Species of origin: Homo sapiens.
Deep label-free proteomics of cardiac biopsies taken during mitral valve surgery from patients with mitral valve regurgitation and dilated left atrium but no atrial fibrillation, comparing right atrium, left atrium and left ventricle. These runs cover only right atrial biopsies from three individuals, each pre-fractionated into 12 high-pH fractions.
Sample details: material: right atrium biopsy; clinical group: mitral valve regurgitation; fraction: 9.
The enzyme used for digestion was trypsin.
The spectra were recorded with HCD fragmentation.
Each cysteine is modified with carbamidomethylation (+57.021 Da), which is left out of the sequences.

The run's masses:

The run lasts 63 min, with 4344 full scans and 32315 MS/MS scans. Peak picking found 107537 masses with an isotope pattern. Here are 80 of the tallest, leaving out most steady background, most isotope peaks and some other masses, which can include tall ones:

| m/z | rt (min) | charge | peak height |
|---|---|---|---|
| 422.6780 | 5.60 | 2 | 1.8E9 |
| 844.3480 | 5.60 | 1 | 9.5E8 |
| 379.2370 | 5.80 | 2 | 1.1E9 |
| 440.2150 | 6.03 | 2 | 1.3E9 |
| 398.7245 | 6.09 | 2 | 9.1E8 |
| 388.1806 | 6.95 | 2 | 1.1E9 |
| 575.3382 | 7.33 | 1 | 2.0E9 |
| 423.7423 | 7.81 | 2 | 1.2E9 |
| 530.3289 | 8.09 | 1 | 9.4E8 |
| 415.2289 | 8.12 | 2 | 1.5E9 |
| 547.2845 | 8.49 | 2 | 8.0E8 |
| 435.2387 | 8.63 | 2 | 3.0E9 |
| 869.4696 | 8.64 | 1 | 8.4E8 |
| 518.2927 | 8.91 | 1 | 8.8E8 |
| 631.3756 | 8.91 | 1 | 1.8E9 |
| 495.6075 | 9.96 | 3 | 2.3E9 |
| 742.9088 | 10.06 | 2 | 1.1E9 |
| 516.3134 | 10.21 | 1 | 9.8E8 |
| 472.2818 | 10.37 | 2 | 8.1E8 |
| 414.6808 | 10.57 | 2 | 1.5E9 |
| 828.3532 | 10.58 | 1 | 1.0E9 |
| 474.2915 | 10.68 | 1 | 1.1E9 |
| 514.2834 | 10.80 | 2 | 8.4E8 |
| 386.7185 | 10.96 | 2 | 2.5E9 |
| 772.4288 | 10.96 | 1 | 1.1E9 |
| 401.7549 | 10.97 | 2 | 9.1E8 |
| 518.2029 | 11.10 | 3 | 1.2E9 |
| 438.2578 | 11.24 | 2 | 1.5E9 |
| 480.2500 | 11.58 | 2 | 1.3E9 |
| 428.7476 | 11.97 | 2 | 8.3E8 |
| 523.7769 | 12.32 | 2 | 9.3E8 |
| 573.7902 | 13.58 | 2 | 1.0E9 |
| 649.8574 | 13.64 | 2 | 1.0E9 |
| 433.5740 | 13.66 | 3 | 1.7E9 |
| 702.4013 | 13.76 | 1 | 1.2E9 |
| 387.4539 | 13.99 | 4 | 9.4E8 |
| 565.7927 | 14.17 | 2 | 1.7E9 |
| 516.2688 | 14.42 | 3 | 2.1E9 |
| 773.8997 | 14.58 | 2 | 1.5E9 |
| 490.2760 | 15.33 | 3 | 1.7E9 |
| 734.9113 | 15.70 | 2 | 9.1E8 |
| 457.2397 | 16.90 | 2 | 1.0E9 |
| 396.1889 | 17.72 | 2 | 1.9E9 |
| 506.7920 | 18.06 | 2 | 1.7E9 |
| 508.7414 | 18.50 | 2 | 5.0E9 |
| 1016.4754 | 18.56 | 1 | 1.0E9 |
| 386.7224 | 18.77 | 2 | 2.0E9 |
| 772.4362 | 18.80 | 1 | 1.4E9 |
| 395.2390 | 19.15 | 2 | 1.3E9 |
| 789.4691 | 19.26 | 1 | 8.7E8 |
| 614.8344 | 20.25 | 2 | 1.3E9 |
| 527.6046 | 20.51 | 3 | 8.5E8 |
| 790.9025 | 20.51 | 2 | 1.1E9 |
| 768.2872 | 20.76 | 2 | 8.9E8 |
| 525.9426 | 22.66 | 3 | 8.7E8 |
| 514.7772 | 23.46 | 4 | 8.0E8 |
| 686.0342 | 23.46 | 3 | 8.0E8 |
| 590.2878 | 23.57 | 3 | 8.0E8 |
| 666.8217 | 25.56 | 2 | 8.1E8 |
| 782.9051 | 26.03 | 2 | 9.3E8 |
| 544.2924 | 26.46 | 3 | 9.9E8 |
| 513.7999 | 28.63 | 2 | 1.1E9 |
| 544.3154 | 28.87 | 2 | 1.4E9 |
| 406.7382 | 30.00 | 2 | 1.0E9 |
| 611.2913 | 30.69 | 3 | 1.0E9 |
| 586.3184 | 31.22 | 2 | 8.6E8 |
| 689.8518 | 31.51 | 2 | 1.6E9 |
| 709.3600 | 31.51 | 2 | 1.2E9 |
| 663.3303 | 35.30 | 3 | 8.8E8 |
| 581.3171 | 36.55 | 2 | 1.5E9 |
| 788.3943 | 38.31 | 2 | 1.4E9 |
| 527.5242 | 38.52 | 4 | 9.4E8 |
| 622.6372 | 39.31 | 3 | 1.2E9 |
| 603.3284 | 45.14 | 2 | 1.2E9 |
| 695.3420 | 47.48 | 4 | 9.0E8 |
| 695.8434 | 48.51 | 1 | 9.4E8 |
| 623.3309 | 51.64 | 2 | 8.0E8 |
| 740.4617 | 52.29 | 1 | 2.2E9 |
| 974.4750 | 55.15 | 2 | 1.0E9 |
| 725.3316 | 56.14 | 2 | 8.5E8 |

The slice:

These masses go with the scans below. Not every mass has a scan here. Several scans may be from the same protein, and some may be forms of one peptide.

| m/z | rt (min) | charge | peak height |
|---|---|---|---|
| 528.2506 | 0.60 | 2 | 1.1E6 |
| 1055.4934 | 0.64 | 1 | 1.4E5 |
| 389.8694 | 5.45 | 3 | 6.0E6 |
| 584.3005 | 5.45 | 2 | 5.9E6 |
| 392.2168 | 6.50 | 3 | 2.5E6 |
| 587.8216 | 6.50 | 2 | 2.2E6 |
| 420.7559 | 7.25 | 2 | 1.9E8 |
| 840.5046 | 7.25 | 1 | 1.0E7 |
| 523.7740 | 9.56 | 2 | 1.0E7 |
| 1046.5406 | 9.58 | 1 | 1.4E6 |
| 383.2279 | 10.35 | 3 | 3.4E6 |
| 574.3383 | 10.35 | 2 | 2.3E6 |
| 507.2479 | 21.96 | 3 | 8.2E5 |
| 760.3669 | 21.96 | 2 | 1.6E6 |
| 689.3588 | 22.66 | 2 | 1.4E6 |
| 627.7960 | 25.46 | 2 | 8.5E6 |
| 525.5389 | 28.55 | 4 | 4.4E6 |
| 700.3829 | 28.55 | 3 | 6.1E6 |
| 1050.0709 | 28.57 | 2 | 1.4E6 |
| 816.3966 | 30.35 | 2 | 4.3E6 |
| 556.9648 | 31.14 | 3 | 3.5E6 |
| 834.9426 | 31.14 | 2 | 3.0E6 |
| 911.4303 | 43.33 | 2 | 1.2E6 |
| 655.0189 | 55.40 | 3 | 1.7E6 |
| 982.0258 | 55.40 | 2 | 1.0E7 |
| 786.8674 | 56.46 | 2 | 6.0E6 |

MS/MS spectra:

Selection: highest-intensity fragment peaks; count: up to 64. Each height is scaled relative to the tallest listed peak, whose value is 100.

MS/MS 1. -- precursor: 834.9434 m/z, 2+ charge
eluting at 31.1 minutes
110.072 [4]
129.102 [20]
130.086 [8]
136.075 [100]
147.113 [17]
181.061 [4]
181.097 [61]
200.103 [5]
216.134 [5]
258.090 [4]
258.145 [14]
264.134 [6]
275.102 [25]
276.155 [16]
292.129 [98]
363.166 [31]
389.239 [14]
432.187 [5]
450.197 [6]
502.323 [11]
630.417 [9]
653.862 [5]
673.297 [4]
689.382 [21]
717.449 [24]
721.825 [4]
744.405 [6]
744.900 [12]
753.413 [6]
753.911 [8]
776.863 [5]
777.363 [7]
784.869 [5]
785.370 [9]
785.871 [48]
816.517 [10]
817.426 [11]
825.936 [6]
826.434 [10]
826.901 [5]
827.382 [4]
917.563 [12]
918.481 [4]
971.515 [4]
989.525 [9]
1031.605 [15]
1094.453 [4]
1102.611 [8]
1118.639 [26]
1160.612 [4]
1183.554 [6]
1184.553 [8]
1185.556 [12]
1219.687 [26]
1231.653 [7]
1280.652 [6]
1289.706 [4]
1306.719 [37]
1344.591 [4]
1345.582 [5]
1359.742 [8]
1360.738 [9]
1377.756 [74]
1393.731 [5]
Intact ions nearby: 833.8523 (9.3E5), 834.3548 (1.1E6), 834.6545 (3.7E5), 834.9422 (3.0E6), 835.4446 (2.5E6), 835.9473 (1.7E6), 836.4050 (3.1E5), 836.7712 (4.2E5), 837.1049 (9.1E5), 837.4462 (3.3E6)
Marked peaks: 147.113 is y1+ +K, 276.155 is y2+ +E, 389.239 is y3+ +L, 502.323 is y4+ +L, 630.417 is y5+ +K, 717.449 is y6+ +S, 816.517 is y7+ +V, 917.563 is y8+ +T, 1031.605 is y9+ +N, 1118.639 is y10+ +S, 1219.687 is y11+ +T, 1306.719 is y12+ +S, 653.862 is y12++, 1377.756 is y13+ +A, 689.382 is y13++, 753.413 is y14++ +Q, 292.129 is b2+ +YQ, 363.166 is b3+ +A, 450.197 is b4+ +S, 1280.652 is b12+, 1393.731 is b13+ +L, 129.102 is y1-H2O+, 130.086 is y1-NH3+, 258.145 is y2-H2O+, 1359.742 is y13-H2O+, 1360.738 is y13-NH3+, 744.405 is y14-H2O++, 744.900 is y14-NH3++, 275.102 is b2-NH3+, 432.187 is b4-H2O+, 264.134 is a2+, 825.936 is prec-H2O++, 826.434 is prec-NH3++, 200.103 is internal QA, 216.134 is internal SK, 136.075 is imm. Y, 753.911 is y14++ isotope
Matches:
* YQASTSNTVSKLLEK (confidence 99%)
Source protein: Caveolae-associated protein 2 (CAVIN2, O95810)

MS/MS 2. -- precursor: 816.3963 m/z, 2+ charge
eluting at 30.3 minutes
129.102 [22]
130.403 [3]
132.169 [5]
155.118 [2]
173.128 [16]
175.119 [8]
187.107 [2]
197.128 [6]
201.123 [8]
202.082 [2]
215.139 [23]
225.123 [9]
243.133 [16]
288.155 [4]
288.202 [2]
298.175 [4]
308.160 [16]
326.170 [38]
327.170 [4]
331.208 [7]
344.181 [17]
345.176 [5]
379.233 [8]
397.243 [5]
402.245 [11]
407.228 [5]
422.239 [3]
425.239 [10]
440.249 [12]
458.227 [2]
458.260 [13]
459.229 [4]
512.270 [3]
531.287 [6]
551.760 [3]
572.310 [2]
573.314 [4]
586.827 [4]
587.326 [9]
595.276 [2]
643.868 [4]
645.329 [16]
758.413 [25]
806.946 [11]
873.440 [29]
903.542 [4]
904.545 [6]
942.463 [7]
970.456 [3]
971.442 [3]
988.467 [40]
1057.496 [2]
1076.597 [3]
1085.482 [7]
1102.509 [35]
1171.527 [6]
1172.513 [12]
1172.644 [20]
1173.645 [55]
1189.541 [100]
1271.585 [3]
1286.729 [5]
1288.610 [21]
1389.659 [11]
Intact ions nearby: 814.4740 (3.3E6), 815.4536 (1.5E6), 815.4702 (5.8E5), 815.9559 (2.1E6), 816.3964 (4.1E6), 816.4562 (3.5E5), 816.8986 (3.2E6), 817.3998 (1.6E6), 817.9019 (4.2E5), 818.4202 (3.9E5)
Marked peaks: 175.119 is y1+ +R, 331.208 is y3+ +GV, 402.245 is y4+ +A, 531.287 is y5+ +E, 645.329 is y6+ +N, 758.413 is y7+ +I, 873.440 is y8+ +D, 988.467 is y9+ +N[Deamidated], 1102.509 is y10+ +N, 551.760 is y10++, 1189.541 is y11+ +S, 595.276 is y11++, 1288.610 is y12+ +V, 1389.659 is y13+ +T, 243.133 is b2+ +EL, 344.181 is b3+ +T, 970.456 is y9-H2O+, 971.442 is y9-NH3+, 1085.482 is y10-NH3+, 1171.527 is y11-H2O+, 1172.513 is y11-NH3+, 1271.585 is y12-NH3+, 225.123 is b2-H2O+, 326.170 is b3-H2O+, 425.239 is b4-H2O+, 512.270 is b5-H2O+, 215.139 is a2+, 173.128 is internal TV-CO, 187.107 is internal VS, 201.123 is internal TV, 202.082 is internal SN, 288.155 is internal TVS
Matches:
* ELTVSNN[Deamidated]DINEAGVR (confidence 99%)
Source protein: Ribonuclease inhibitor (RNH1, P13489)

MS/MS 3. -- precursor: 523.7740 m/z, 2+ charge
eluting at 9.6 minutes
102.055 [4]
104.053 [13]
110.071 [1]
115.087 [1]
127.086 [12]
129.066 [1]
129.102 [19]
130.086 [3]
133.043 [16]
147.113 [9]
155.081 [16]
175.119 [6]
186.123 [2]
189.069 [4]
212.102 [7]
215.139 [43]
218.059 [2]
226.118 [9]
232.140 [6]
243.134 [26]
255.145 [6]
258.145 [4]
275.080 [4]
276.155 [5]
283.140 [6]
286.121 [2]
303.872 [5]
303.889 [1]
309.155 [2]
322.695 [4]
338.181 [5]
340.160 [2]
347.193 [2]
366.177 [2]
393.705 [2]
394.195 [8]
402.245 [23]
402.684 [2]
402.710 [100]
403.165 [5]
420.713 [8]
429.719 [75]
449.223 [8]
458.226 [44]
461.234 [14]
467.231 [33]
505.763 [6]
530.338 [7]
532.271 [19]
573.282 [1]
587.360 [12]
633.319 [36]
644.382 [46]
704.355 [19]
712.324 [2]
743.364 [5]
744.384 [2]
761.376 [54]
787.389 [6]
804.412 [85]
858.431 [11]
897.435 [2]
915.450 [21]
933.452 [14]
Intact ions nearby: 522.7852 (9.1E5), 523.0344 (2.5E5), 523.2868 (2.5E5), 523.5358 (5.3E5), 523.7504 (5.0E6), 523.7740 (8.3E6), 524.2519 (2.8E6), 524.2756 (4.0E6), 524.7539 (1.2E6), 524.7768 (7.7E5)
Marked peaks: 175.119 is y1+ +R, 232.140 is y2+ +G, 402.245 is y4+ +GL, 530.338 is y5+ +K, 587.360 is y6+ +G, 644.382 is y7+ +G, 322.695 is y7++, 804.412 is y8+ +C, 402.710 is y8++, 933.452 is y9+ +E, 467.231 is y9++, 243.134 is b2+ +LE, 403.165 is b3+ +C, 787.389 is y8-NH3+, 394.195 is y8-NH3++, 915.450 is y9-H2O+, 458.226 is y9-H2O++, 215.139 is a2+, 186.123 is internal GK, 218.059 is internal CG, 275.080 is internal CGG, 102.055 is imm. E, 133.043 is imm. C(cam)
Matches:
* LECGGKGLGR (confidence 99%)
Source protein: Retinal dehydrogenase 2 (ALDH1A2, O94788)
Likely also present: MGPGATAGGAEK/2 at m/z 523.75, with 147.113 is y1+, 189.069 is b2+, 276.155 is y2+, 286.121 is b3+, 347.193 is y3+, 461.234 is y5+, 532.271 is y6+, 633.319 is y7+, 704.355 is y8+, 761.376 is y9+, 858.431 is y10+

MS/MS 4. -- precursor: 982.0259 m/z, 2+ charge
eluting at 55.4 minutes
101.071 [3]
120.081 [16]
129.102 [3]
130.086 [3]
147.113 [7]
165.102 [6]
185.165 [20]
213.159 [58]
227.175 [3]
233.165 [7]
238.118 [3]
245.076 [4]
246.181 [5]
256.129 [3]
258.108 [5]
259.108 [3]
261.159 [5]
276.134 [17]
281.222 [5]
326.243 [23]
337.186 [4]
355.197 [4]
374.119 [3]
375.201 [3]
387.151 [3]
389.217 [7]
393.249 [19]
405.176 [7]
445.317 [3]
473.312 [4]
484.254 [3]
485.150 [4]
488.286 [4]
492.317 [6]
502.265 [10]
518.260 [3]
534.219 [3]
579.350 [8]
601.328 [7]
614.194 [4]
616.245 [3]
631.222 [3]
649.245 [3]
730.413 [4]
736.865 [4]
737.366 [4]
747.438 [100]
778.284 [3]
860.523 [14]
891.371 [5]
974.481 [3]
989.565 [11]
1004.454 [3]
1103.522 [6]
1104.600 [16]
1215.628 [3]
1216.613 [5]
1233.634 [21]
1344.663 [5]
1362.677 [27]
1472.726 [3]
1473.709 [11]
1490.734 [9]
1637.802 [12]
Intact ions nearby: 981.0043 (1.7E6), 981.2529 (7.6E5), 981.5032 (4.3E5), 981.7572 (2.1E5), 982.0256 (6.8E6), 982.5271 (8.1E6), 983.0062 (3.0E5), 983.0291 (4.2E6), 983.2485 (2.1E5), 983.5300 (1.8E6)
Marked peaks: 147.113 is y1+ +K, 246.181 is y2+ +V, 393.249 is y3+ +F, 492.317 is y4+ +V, 579.350 is y5+ +S, 747.438 is y7+ +PA, 860.523 is y8+ +I, 989.565 is y9+ +E, 1104.600 is y10+ +N[Deamidated], 1233.634 is y11+ +E, 1362.677 is y12+ +E, 1490.734 is y13+ +Q, 1637.802 is y14+ +F, 213.159 is b2+ +VL, 326.243 is b3+ +I, 473.312 is b4+ +F, 730.413 is b6+ +QE, 974.481 is b8+ +EN[Deamidated], 1103.522 is b9+ +E, 1216.613 is b10+ +I, 129.102 is y1-H2O+, 130.086 is y1-NH3+, 1215.628 is y11-H2O+, 1344.663 is y12-H2O+, 1472.726 is y13-H2O+, 1473.709 is y13-NH3+, 736.865 is y13-H2O++, 185.165 is a2+, 445.317 is a4+, 227.175 is internal LI, 233.165 is internal IF-CO, 238.118 is internal PAS-H2O, 245.076 is internal EN[Deamidated], 256.129 is internal PAS, 258.108 is internal QE, 261.159 is internal IF, 276.134 is internal FQ, 355.197 is internal PASV, 374.119 is internal EEN[Deamidated], 387.151 is internal QEE, 389.217 is internal IFQ, 405.176 is internal FQE, 502.265 is internal PASVF, 518.260 is internal IFQE, 534.219 is internal FQEE, 101.071 is imm. Q, 120.081 is imm. F, 737.366 is y13-H2O++ isotope
Matches:
* VLIFQEEN[Deamidated]EIPASVFVK (confidence 99%)
Source protein: Caveolae-associated protein 2 (CAVIN2, O95810)

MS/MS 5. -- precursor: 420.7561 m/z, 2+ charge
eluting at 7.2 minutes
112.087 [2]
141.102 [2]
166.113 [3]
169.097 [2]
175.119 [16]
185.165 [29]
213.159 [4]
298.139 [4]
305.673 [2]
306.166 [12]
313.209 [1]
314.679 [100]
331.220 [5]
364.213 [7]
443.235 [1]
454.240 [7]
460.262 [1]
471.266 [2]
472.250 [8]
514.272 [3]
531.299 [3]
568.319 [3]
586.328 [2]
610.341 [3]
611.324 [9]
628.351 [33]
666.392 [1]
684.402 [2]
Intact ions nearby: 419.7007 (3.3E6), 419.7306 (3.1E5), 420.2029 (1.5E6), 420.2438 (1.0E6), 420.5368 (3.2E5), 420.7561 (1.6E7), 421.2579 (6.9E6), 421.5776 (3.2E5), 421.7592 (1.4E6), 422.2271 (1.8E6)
Marked peaks: 175.119 is y1+ +R, 331.220 is y2+ +R, 460.262 is y3+ +E, 531.299 is y4+ +A, 628.351 is y5+ +P, 314.679 is y5++, 364.213 is y6++ +V, 213.159 is b2+ +LV, 666.392 is b6+, 313.209 is y2-H2O+, 443.235 is y3-NH3+, 514.272 is y4-NH3+, 610.341 is y5-H2O+, 611.324 is y5-NH3+, 305.673 is y5-H2O++, 306.166 is y5-NH3++, 185.165 is a2+, 141.102 is internal PA-CO, 169.097 is internal PA, 298.139 is internal PAE, 454.240 is internal PAER, 112.087 is imm. R-NH3
Matches:
* LVPAERR (confidence 99%)
Source protein: Caveolae-associated protein 1 (CAVIN1, Q6NZI2)

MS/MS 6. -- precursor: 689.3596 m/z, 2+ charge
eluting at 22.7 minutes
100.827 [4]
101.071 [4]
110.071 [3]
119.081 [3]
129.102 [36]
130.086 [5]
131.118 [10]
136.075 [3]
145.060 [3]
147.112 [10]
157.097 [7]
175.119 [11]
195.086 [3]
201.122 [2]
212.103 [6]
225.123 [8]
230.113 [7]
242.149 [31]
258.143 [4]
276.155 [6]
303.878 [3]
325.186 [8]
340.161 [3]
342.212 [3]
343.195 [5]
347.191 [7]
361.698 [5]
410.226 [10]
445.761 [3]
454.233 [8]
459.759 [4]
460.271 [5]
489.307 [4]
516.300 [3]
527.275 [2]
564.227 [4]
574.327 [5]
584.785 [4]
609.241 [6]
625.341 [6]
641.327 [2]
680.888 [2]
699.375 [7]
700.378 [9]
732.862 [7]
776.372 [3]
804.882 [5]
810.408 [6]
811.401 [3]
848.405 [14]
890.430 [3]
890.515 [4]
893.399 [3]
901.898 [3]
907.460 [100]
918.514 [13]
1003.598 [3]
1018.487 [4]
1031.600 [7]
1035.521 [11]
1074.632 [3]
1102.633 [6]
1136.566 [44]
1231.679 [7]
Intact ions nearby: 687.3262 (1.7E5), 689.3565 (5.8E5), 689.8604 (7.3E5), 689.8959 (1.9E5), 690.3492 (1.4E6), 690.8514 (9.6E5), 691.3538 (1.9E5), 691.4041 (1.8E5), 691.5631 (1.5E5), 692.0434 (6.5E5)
Marked peaks: 175.119 is y1+ +R, 574.327 is y5+, 907.460 is y8+ +P[Oxidation]GY, 454.233 is y8++, 1035.521 is y9+ +Q, 1136.566 is y10+ +T, 242.149 is b2+ +IQ, 343.195 is b3+ +T, 641.327 is b6+ +QP[Oxidation]G, 890.430 is y8-NH3+, 1018.487 is y9-NH3+, 225.123 is b2-NH3+, 325.186 is b3-H2O+, 212.103 is internal QT-H2O, 230.113 is internal QT, 101.071 is imm. Q, 136.075 is imm. Y
Matches:
* IQTQP[Oxidation]GYANTLR (confidence 30%)
Source protein: Solute carrier family 25 member 3 (SLC25A3, Q00325), if the peptide is right

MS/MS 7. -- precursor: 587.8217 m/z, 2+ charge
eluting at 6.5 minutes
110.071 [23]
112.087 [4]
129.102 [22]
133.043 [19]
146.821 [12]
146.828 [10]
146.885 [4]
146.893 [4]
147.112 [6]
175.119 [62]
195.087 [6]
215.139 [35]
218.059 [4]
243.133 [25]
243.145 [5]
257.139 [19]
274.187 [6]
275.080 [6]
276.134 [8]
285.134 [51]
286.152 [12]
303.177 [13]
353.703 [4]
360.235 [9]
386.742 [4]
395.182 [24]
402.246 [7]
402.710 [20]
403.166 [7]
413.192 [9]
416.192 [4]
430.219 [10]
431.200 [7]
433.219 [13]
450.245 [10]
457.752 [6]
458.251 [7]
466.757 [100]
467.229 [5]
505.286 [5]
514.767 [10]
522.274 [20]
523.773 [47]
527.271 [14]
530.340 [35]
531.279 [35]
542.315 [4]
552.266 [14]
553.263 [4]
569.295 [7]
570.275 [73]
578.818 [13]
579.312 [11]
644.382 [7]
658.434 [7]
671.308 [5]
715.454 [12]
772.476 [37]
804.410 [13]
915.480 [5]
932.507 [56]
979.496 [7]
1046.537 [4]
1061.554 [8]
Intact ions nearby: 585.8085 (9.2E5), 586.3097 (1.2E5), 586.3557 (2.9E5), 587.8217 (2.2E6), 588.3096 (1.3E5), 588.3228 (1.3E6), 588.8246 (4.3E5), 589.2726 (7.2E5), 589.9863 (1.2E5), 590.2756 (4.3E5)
Against scan 3, the neutral mass is about 128.10 Da heavier. Shared peaks include scan 3's b2+ and b3+. Moved by the same mass: scan 3's y2+ to 360.235 (y3+ here), y4+ to 530.340 (y5+ here), y5+ to 658.434 (y6+ here), y6+ to 715.454 (y7+ here), y7+ to 772.476 (y8+ here).
Marked peaks: 147.112 is y1+ +K, 360.235 is y3+ +GR, 530.340 is y5+ +GL, 658.434 is y6+ +K, 715.454 is y7+ +G, 772.476 is y8+ +G, 386.742 is y8++, 932.507 is y9+ +C, 466.757 is y9++, 1061.554 is y10+ +E, 531.279 is y10++, 243.133 is b2+ +LE, 403.166 is b3+ +C, 514.767 is b10++, 129.102 is y1-H2O+, 915.480 is y9-NH3+, 522.274 is y10-H2O++, 215.139 is a2+, 578.818 is prec-H2O++, 579.312 is prec-NH3++, 218.059 is internal CG, 243.145 is internal GGK, 275.080 is internal CGG, 112.087 is imm. R-NH3, 133.043 is imm. C(cam)
Matches:
* LECGGKGLGRK (confidence 99%)
Source protein: Retinal dehydrogenase 2 (ALDH1A2, O94788)

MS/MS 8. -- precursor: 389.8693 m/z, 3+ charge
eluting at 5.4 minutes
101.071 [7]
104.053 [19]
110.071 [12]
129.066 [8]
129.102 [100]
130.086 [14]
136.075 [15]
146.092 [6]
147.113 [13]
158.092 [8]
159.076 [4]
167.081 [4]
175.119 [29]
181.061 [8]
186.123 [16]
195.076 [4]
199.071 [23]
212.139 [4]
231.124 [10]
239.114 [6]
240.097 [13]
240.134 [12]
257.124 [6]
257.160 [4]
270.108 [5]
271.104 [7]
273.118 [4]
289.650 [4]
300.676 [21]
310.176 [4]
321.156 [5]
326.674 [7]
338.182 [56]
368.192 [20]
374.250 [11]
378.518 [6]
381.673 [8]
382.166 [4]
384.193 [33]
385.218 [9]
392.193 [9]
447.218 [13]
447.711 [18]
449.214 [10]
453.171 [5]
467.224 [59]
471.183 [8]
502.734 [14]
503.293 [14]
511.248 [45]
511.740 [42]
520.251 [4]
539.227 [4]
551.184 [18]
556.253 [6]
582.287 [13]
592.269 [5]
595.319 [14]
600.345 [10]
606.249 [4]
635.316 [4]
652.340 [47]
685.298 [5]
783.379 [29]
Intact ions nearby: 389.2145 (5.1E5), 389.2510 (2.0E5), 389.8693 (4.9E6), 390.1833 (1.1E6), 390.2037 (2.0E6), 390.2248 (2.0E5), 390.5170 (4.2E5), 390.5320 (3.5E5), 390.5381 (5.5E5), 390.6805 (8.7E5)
Marked peaks: 175.119 is y1+ +R, 338.182 is y2+ +Y, 467.224 is y3+ +E, 595.319 is y4+ +K, 652.340 is y5+ +G, 326.674 is y5++, 783.379 is y6+ +M, 392.193 is y6++, 520.251 is y8++ +QQ, 257.160 is b2+ +KQ, 385.218 is b3+ +Q, 158.092 is y1-NH3+, 321.156 is y2-NH3+, 449.214 is y3-H2O+, 289.650 is y4-NH3++, 635.316 is y5-NH3+, 447.218 is y7-H2O++, 447.711 is y7-NH3++, 511.248 is y8-H2O++, 511.740 is y8-NH3++, 240.134 is b2-NH3+, 368.192 is b3-NH3+, 556.253 is b5-NH3+, 384.193 is prec-NH3+++, 186.123 is internal GK, 257.124 is internal QQ, 101.071 is imm. Q, 104.053 is imm. M, 136.075 is imm. Y
Matches:
* KQQMGKEYR (confidence 99%)
Source protein: 14-3-3 protein beta/alpha (YWHAB, P31946)

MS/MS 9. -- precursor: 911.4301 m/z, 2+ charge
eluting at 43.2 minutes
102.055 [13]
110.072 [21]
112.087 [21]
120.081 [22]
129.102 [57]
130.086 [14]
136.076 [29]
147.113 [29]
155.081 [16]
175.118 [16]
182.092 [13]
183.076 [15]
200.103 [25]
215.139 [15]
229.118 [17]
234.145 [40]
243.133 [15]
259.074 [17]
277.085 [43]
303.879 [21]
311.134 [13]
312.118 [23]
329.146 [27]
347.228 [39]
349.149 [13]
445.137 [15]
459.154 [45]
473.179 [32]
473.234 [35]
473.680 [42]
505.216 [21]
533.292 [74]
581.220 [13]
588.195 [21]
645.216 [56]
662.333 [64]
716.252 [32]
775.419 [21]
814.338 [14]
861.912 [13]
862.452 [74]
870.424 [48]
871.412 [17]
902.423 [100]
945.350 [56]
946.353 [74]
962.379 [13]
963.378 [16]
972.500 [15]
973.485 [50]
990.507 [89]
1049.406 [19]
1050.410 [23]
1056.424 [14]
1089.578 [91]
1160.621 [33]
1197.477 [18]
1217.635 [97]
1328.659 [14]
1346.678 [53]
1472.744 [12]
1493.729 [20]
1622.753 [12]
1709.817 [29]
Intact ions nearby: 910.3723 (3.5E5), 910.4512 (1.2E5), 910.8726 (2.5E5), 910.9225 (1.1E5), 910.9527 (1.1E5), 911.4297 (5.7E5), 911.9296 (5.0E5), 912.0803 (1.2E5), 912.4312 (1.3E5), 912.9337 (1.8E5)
Marked peaks: 147.113 is y1+ +K, 234.145 is y2+ +S, 347.228 is y3+ +L, 533.292 is y5+ +GE, 662.333 is y6+ +Q[Deamidated], 775.419 is y7+ +I, 862.452 is y8+ +S, 990.507 is y9+ +Q, 1089.578 is y10+ +V, 1160.621 is y11+ +A, 1217.635 is y12+ +G, 1346.678 is y13+ +E, 1622.753 is y15+ +EM[Oxidation], 200.103 is b2+ +QA, 329.146 is b3+ +E, 129.102 is y1-H2O+, 130.086 is y1-NH3+, 972.500 is y9-H2O+, 973.485 is y9-NH3+, 1328.659 is y13-H2O+, 182.092 is b2-H2O+, 183.076 is b2-NH3+, 311.134 is b3-H2O+, 312.118 is b3-NH3+, 459.154 is b4-NH3+, 588.195 is b5-NH3+, 645.216 is b6-NH3+, 716.252 is b7-NH3+, 814.338 is b8-H2O+, 902.423 is prec-H2O++, 215.139 is internal IQ[Deamidated]-CO, 243.133 is internal IQ[Deamidated], 259.074 is internal EM[Oxidation]-H2O, 277.085 is internal EM[Oxidation], 102.055 is imm. E
Matches:
* QAEM[Oxidation]EGAVQSIQ[Deamidated]GELSK (confidence 99%)
Source protein: Caveolae-associated protein 1 (CAVIN1, Q6NZI2)

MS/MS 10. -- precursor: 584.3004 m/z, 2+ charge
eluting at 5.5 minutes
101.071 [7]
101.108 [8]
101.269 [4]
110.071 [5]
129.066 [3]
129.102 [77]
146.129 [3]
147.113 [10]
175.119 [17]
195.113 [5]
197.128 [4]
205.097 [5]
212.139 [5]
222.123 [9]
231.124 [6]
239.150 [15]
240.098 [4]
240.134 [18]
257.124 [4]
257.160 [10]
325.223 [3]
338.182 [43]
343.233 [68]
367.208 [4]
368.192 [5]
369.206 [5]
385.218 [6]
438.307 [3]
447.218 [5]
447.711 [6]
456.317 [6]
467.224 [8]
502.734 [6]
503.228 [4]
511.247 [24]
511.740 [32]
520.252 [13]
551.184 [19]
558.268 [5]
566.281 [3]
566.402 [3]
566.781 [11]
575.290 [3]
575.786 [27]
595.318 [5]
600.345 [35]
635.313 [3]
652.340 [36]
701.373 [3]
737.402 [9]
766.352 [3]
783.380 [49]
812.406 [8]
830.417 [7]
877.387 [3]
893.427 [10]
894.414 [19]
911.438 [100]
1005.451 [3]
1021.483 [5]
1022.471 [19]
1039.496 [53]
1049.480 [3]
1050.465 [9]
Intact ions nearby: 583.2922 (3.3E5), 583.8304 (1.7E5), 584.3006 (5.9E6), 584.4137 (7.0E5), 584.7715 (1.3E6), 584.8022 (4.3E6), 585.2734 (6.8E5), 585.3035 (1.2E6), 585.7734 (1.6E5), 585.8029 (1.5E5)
The same neutral mass as scan 8, at another charge and at about the same time. The peaks in common include scan 8's b3+, y1+, y2+, y3+, y4+, y5+, y6+ and y8++.
Marked peaks: 175.119 is y1+ +R, 338.182 is y2+ +Y, 467.224 is y3+ +E, 595.318 is y4+ +K, 652.340 is y5+ +G, 783.380 is y6+ +M, 911.438 is y7+ +Q, 1039.496 is y8+ +Q, 520.252 is y8++, 257.160 is b2+ +KQ, 385.218 is b3+ +Q, 701.373 is b6+ +MGK, 830.417 is b7+ +E, 635.313 is y5-NH3+, 766.352 is y6-NH3+, 893.427 is y7-H2O+, 894.414 is y7-NH3+, 447.218 is y7-H2O++, 447.711 is y7-NH3++, 1021.483 is y8-H2O+, 1022.471 is y8-NH3+, 511.247 is y8-H2O++, 511.740 is y8-NH3++, 239.150 is b2-H2O+, 240.134 is b2-NH3+, 367.208 is b3-H2O+, 368.192 is b3-NH3+, 812.406 is b7-H2O+, 101.108 is a1+, 575.290 is prec-H2O++, 575.786 is prec-NH3++, 257.124 is internal QQ, 101.071 is imm. Q
Matches:
* KQQMGKEYR (confidence 99%)
Source protein: 14-3-3 protein beta/alpha (YWHAB, P31946)

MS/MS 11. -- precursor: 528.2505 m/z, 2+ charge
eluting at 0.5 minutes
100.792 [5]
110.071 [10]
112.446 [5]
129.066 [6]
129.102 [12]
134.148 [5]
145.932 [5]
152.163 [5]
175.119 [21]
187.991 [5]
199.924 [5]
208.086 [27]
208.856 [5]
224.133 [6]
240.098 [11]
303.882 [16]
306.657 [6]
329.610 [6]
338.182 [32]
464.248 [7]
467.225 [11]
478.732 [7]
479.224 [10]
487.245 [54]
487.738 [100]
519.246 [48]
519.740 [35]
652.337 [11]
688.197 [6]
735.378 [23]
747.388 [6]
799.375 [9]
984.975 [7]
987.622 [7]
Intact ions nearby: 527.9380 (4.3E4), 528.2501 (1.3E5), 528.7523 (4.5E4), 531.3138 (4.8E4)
Relative to scan 8, the neutral mass is about 112.10 Da lighter. Recurring here: scan 8's y1+, y2+, y3+ and y5+.
Marked peaks: 175.119 is y1+ +R, 338.182 is y2+ +Y, 467.225 is y3+ +E, 652.337 is y5+ +GK, 799.375 is y6+ +M[Oxidation], 735.378 is y6-CH4SO+, 240.098 is b2-NH3+, 519.246 is prec-H2O++, 519.740 is prec-NH3++
Matches:
* QQM[Oxidation]GKEYR (confidence 99%)
Source protein: 14-3-3 protein beta/alpha (YWHAB, P31946)

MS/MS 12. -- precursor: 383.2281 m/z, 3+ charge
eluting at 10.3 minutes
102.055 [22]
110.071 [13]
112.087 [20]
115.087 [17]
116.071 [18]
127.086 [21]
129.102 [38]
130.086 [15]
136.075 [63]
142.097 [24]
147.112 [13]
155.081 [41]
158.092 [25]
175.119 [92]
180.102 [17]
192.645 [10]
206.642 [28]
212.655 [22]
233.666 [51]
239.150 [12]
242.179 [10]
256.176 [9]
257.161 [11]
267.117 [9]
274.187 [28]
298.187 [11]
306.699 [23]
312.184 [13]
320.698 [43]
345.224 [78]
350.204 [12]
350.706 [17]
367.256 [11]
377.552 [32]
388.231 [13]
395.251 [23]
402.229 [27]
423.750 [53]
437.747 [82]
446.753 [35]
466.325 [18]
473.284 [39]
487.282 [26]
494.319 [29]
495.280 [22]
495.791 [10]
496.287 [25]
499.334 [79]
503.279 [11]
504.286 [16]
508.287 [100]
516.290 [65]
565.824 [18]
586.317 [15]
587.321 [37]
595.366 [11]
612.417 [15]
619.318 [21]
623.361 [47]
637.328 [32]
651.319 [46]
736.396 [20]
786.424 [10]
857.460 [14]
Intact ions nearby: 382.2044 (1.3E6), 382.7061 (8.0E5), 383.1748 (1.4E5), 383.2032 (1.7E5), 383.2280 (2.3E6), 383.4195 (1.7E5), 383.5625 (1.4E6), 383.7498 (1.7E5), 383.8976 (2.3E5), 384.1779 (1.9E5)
Marked peaks: 175.119 is y1+ +R, 274.187 is y2+ +V, 345.224 is y3+ +A, 508.287 is y4+ +Y, 637.328 is y5+ +E, 736.396 is y6+ +V, 446.753 is y7++ +R, 350.204 is y8+++ +R, 256.176 is b2+ +VR, 206.642 is b3++ +R, 320.698 is b5++ +VE, 402.229 is b6++ +Y, 437.747 is b7++ +A, 487.282 is b8++ +V, 158.092 is y1-NH3+, 257.161 is y2-NH3+, 619.318 is y5-H2O+, 516.290 is y8-NH3++, 239.150 is b2-NH3+, 395.251 is b3-NH3+, 494.319 is b4-NH3+, 623.361 is b5-NH3+, 312.184 is b5-NH3++, 786.424 is b6-NH3+, 857.460 is b7-NH3+, 377.552 is prec-NH3+++, 102.055 is imm. E, 112.087 is imm. R-NH3, 136.075 is imm. Y
Matches:
* VRRVEYAVR (confidence 99%)
Source protein: Alanine aminotransferase 1 (GPT, P24298)

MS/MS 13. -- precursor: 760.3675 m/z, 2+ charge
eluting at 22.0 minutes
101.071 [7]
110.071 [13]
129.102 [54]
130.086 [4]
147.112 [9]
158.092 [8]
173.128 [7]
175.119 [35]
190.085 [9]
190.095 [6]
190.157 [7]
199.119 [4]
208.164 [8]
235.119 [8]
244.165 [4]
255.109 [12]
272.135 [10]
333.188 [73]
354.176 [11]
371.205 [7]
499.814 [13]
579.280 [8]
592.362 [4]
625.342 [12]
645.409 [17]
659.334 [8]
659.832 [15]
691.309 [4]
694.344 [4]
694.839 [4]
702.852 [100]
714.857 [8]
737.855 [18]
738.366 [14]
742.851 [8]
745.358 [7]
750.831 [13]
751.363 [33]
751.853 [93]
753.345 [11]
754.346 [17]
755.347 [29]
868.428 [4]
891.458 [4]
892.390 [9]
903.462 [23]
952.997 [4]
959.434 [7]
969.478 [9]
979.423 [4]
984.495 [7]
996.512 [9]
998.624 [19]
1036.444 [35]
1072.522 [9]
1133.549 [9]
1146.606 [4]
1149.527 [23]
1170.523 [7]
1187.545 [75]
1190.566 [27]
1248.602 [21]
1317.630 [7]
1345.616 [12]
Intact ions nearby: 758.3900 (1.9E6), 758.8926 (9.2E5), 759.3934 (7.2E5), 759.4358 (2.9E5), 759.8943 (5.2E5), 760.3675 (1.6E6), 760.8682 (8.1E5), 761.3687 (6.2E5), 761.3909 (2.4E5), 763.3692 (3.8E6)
Marked peaks: 175.119 is y1+ +R, 333.188 is y3+ +SA, 892.390 is y8+, 979.423 is y9+ +S, 1036.444 is y10+ +G, 1149.527 is y11+ +I, 1248.602 is y12+ +V, 702.852 is y13++ +R, 272.135 is b2+ +N[Deamidated]R, 371.205 is b3+ +V, 959.434 is b9+, 1072.522 is b10+ +L, 1187.545 is b11+ +D, 1345.616 is b13+ +SA, 158.092 is y1-NH3+, 694.344 is y13-NH3++, 255.109 is b2-NH3+, 354.176 is b3-NH3+, 1170.523 is b11-NH3+, 751.363 is prec-H2O++, 751.853 is prec-NH3++
Matches:
* N[Deamidated]RVIGSGCNLDSAR (confidence 99%)
Source protein: L-lactate dehydrogenase A chain (LDHA, P00338) (or a close relative)

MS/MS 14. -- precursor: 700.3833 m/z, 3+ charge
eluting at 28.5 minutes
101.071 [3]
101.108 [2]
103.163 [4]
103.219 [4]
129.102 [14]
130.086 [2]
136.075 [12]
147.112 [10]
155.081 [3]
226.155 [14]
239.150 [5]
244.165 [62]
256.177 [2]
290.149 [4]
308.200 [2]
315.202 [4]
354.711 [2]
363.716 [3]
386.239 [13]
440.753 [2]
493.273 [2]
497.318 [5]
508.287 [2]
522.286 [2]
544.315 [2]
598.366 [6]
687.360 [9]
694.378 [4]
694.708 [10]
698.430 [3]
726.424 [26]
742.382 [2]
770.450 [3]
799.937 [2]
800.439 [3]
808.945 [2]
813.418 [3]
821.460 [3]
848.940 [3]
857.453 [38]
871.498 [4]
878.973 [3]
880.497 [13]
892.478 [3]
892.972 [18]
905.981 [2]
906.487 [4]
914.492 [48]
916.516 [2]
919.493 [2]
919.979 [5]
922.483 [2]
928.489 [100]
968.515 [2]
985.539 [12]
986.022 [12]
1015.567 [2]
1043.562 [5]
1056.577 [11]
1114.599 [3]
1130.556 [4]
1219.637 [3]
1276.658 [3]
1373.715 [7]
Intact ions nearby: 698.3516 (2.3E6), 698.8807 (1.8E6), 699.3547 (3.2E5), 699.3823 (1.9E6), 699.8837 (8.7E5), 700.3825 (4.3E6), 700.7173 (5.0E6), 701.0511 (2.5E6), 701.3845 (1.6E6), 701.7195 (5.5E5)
Marked peaks: 147.112 is y1+ +K, 244.165 is y2+ +P, 315.202 is y3+ +A, 386.239 is y4+ +A, 770.450 is y7+ +LRD, 871.498 is y8+ +T, 985.539 is y9+ +N, 493.273 is y9++, 1056.577 is y10+ +A, 1219.637 is y11+ +Y, 1276.658 is y12+ +G, 1373.715 is y13+ +P, 687.360 is y13++, 922.483 is y17++, 256.177 is b2+ +VR, 497.318 is b4+ +IQ, 598.366 is b5+ +T, 726.424 is b6+ +Q, 363.716 is b6++, 880.497 is b8+ +PG, 440.753 is b8++, 1043.562 is b9+ +Y, 522.286 is b9++, 1114.599 is b10+ +A, 799.937 is b14++, 857.453 is b15++ +D, 892.972 is b16++ +A, 928.489 is b17++ +A, 129.102 is y1-H2O+, 130.086 is y1-NH3+, 226.155 is y2-H2O+, 968.515 is y9-NH3+, 742.382 is y14-H2O++, 239.150 is b2-NH3+, 354.711 is b6-H2O++, 848.940 is b15-NH3++, 919.493 is b17-H2O++, 919.979 is b17-NH3++, 698.430 is a6+, 1015.567 is a9+, 694.378 is prec-H2O+++, 694.708 is prec-NH3+++, 155.081 is internal PG, 101.071 is imm. Q, 101.108 is imm. K, 136.075 is imm. Y, 800.439 is b14++ isotope
Matches:
* VRIQTQPGYANTLRDAAPK (confidence 99%)
Source protein: Solute carrier family 25 member 3 (SLC25A3, Q00325)

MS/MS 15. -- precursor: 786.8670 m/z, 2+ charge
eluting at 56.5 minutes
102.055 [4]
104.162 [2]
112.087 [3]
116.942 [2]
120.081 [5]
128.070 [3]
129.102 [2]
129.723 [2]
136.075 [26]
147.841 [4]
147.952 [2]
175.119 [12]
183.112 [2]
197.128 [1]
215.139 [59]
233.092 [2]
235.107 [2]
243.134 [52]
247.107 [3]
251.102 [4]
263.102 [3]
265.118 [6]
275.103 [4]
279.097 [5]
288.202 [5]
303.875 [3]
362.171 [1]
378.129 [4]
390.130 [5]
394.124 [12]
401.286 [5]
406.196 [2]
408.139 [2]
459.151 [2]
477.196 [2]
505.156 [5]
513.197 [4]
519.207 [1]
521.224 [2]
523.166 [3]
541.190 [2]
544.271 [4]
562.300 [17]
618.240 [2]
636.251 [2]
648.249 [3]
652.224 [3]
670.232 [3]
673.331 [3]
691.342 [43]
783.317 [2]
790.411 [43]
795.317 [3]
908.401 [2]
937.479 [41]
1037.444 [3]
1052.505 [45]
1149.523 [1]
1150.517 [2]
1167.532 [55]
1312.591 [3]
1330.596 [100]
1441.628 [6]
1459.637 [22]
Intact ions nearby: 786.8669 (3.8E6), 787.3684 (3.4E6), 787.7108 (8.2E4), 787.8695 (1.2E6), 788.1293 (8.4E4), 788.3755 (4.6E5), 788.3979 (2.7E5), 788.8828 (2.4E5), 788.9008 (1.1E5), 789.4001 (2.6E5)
Marked peaks: none made
Matches: not identified

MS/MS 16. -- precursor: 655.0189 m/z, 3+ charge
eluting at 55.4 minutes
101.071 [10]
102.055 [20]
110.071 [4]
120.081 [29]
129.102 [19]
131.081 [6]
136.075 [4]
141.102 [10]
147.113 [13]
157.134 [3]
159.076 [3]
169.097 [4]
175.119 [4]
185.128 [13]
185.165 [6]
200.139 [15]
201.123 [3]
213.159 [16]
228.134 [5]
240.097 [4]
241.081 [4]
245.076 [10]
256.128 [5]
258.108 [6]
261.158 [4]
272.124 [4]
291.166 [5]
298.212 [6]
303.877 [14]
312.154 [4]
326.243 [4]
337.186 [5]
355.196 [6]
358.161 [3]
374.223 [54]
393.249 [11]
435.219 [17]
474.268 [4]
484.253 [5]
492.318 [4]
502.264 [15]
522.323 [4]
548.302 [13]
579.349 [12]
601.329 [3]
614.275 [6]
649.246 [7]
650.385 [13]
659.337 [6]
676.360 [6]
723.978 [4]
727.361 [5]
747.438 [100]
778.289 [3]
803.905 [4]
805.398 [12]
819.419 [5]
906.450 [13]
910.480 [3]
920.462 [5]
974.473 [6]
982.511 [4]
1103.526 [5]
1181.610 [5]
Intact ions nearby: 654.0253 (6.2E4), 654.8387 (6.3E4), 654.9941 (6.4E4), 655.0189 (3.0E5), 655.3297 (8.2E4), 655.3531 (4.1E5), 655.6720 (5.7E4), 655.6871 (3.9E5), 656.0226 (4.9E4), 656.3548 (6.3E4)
The same neutral mass as scan 4, at another charge and at about the same time. The peaks in common include scan 4's b3+, b8+, b9+, y1+, y3+, y4+, y5+ and y7+.
Marked peaks: 147.113 is y1+ +K, 393.249 is y3+ +FV, 492.318 is y4+ +V, 579.349 is y5+ +S, 650.385 is y6+ +A, 747.438 is y7+ +P, 374.223 is y7++, 213.159 is b2+ +VL, 326.243 is b3+ +I, 974.473 is b8+, 1103.526 is b9+ +E, 129.102 is y1-H2O+, 185.165 is a2+, 131.081 is internal AS-CO, 141.102 is internal PA-CO, 159.076 is internal AS, 169.097 is internal PA, 240.097 is internal QE-H2O, 245.076 is internal EN[Deamidated], 256.128 is internal PAS, 258.108 is internal QE, 261.158 is internal IF, 355.196 is internal PASV, 358.161 is internal N[Deamidated]EI, 502.264 is internal PASVF, 601.329 is internal PASVFV, 101.071 is imm. Q, 102.055 is imm. E, 120.081 is imm. F
Matches:
* VLIFQEEN[Deamidated]EIPASVFVK (confidence 65%)
* VLIFQ[Deamidated]EENEIPASVFVK (confidence 35%)
The peaks do not settle the modification site.
Source protein: Caveolae-associated protein 2 (CAVIN2, O95810)

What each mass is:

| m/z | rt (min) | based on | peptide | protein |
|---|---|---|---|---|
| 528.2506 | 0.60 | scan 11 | QQM[Oxidation]GKEYR | YWHAB |
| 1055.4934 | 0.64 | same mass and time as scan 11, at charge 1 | QQM[Oxidation]GKEYR | YWHAB |
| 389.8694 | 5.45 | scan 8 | KQQMGKEYR | YWHAB |
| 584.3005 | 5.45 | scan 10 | KQQMGKEYR | YWHAB |
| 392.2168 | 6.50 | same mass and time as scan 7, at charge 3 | LECGGKGLGRK | ALDH1A2 |
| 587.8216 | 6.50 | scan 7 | LECGGKGLGRK | ALDH1A2 |
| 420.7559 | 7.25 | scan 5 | LVPAERR | CAVIN1 |
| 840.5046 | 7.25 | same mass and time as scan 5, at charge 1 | LVPAERR | CAVIN1 |
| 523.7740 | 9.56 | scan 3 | LECGGKGLGR | ALDH1A2 |
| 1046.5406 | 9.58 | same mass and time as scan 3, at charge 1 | LECGGKGLGR | ALDH1A2 |
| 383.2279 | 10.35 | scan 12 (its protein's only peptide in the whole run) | VRRVEYAVR | GPT (rests on one peptide) |
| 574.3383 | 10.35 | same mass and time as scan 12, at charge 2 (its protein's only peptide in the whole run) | VRRVEYAVR | GPT (rests on one peptide) |
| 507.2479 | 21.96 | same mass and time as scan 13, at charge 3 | N[Deamidated]RVIGSGCNLDSAR | LDHA (or a close relative) |
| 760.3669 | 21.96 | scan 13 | N[Deamidated]RVIGSGCNLDSAR | LDHA (or a close relative) |
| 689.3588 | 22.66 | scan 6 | IQTQP[Oxidation]GYANTLR (only a guess) | SLC25A3, if the peptide is right |
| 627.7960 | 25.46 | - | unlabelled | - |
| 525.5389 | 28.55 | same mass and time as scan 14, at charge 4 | VRIQTQPGYANTLRDAAPK | SLC25A3 |
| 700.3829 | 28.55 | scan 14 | VRIQTQPGYANTLRDAAPK | SLC25A3 |
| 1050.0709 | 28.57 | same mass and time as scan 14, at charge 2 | VRIQTQPGYANTLRDAAPK | SLC25A3 |
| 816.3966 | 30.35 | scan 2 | ELTVSNN[Deamidated]DINEAGVR | RNH1 |
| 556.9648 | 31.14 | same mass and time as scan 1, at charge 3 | YQASTSNTVSKLLEK | CAVIN2 |
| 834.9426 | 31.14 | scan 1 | YQASTSNTVSKLLEK | CAVIN2 |
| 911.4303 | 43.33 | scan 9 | QAEM[Oxidation]EGAVQSIQ[Deamidated]GELSK | CAVIN1 |
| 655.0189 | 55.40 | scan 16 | VLIFQEEN[Deamidated]EIPASVFVK (site uncertain) | CAVIN2 |
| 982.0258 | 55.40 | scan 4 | VLIFQEEN[Deamidated]EIPASVFVK | CAVIN2 |
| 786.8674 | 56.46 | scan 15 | unlabelled | - |

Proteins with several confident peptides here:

- Scans 1, 4 and 16: 2 peptides of Caveolae-associated protein 2 (CAVIN2, O95810). These scans cover residues 103-117 and 157-173 of its 425 residues.
- Scans 3 and 7: 2 peptides of Retinal dehydrogenase 2 (ALDH1A2, O94788). These scans cover residues 385-395 of its 518 residues.
- Scans 5 and 9: 2 peptides of Caveolae-associated protein 1 (CAVIN1, Q6NZI2). These scans cover residues 79-95 and 281-287 of its 390 residues.
- Scans 8, 10 and 11: 2 peptides of 14-3-3 protein beta/alpha (YWHAB, P31946). These scans cover residues 77-85 of its 246 residues.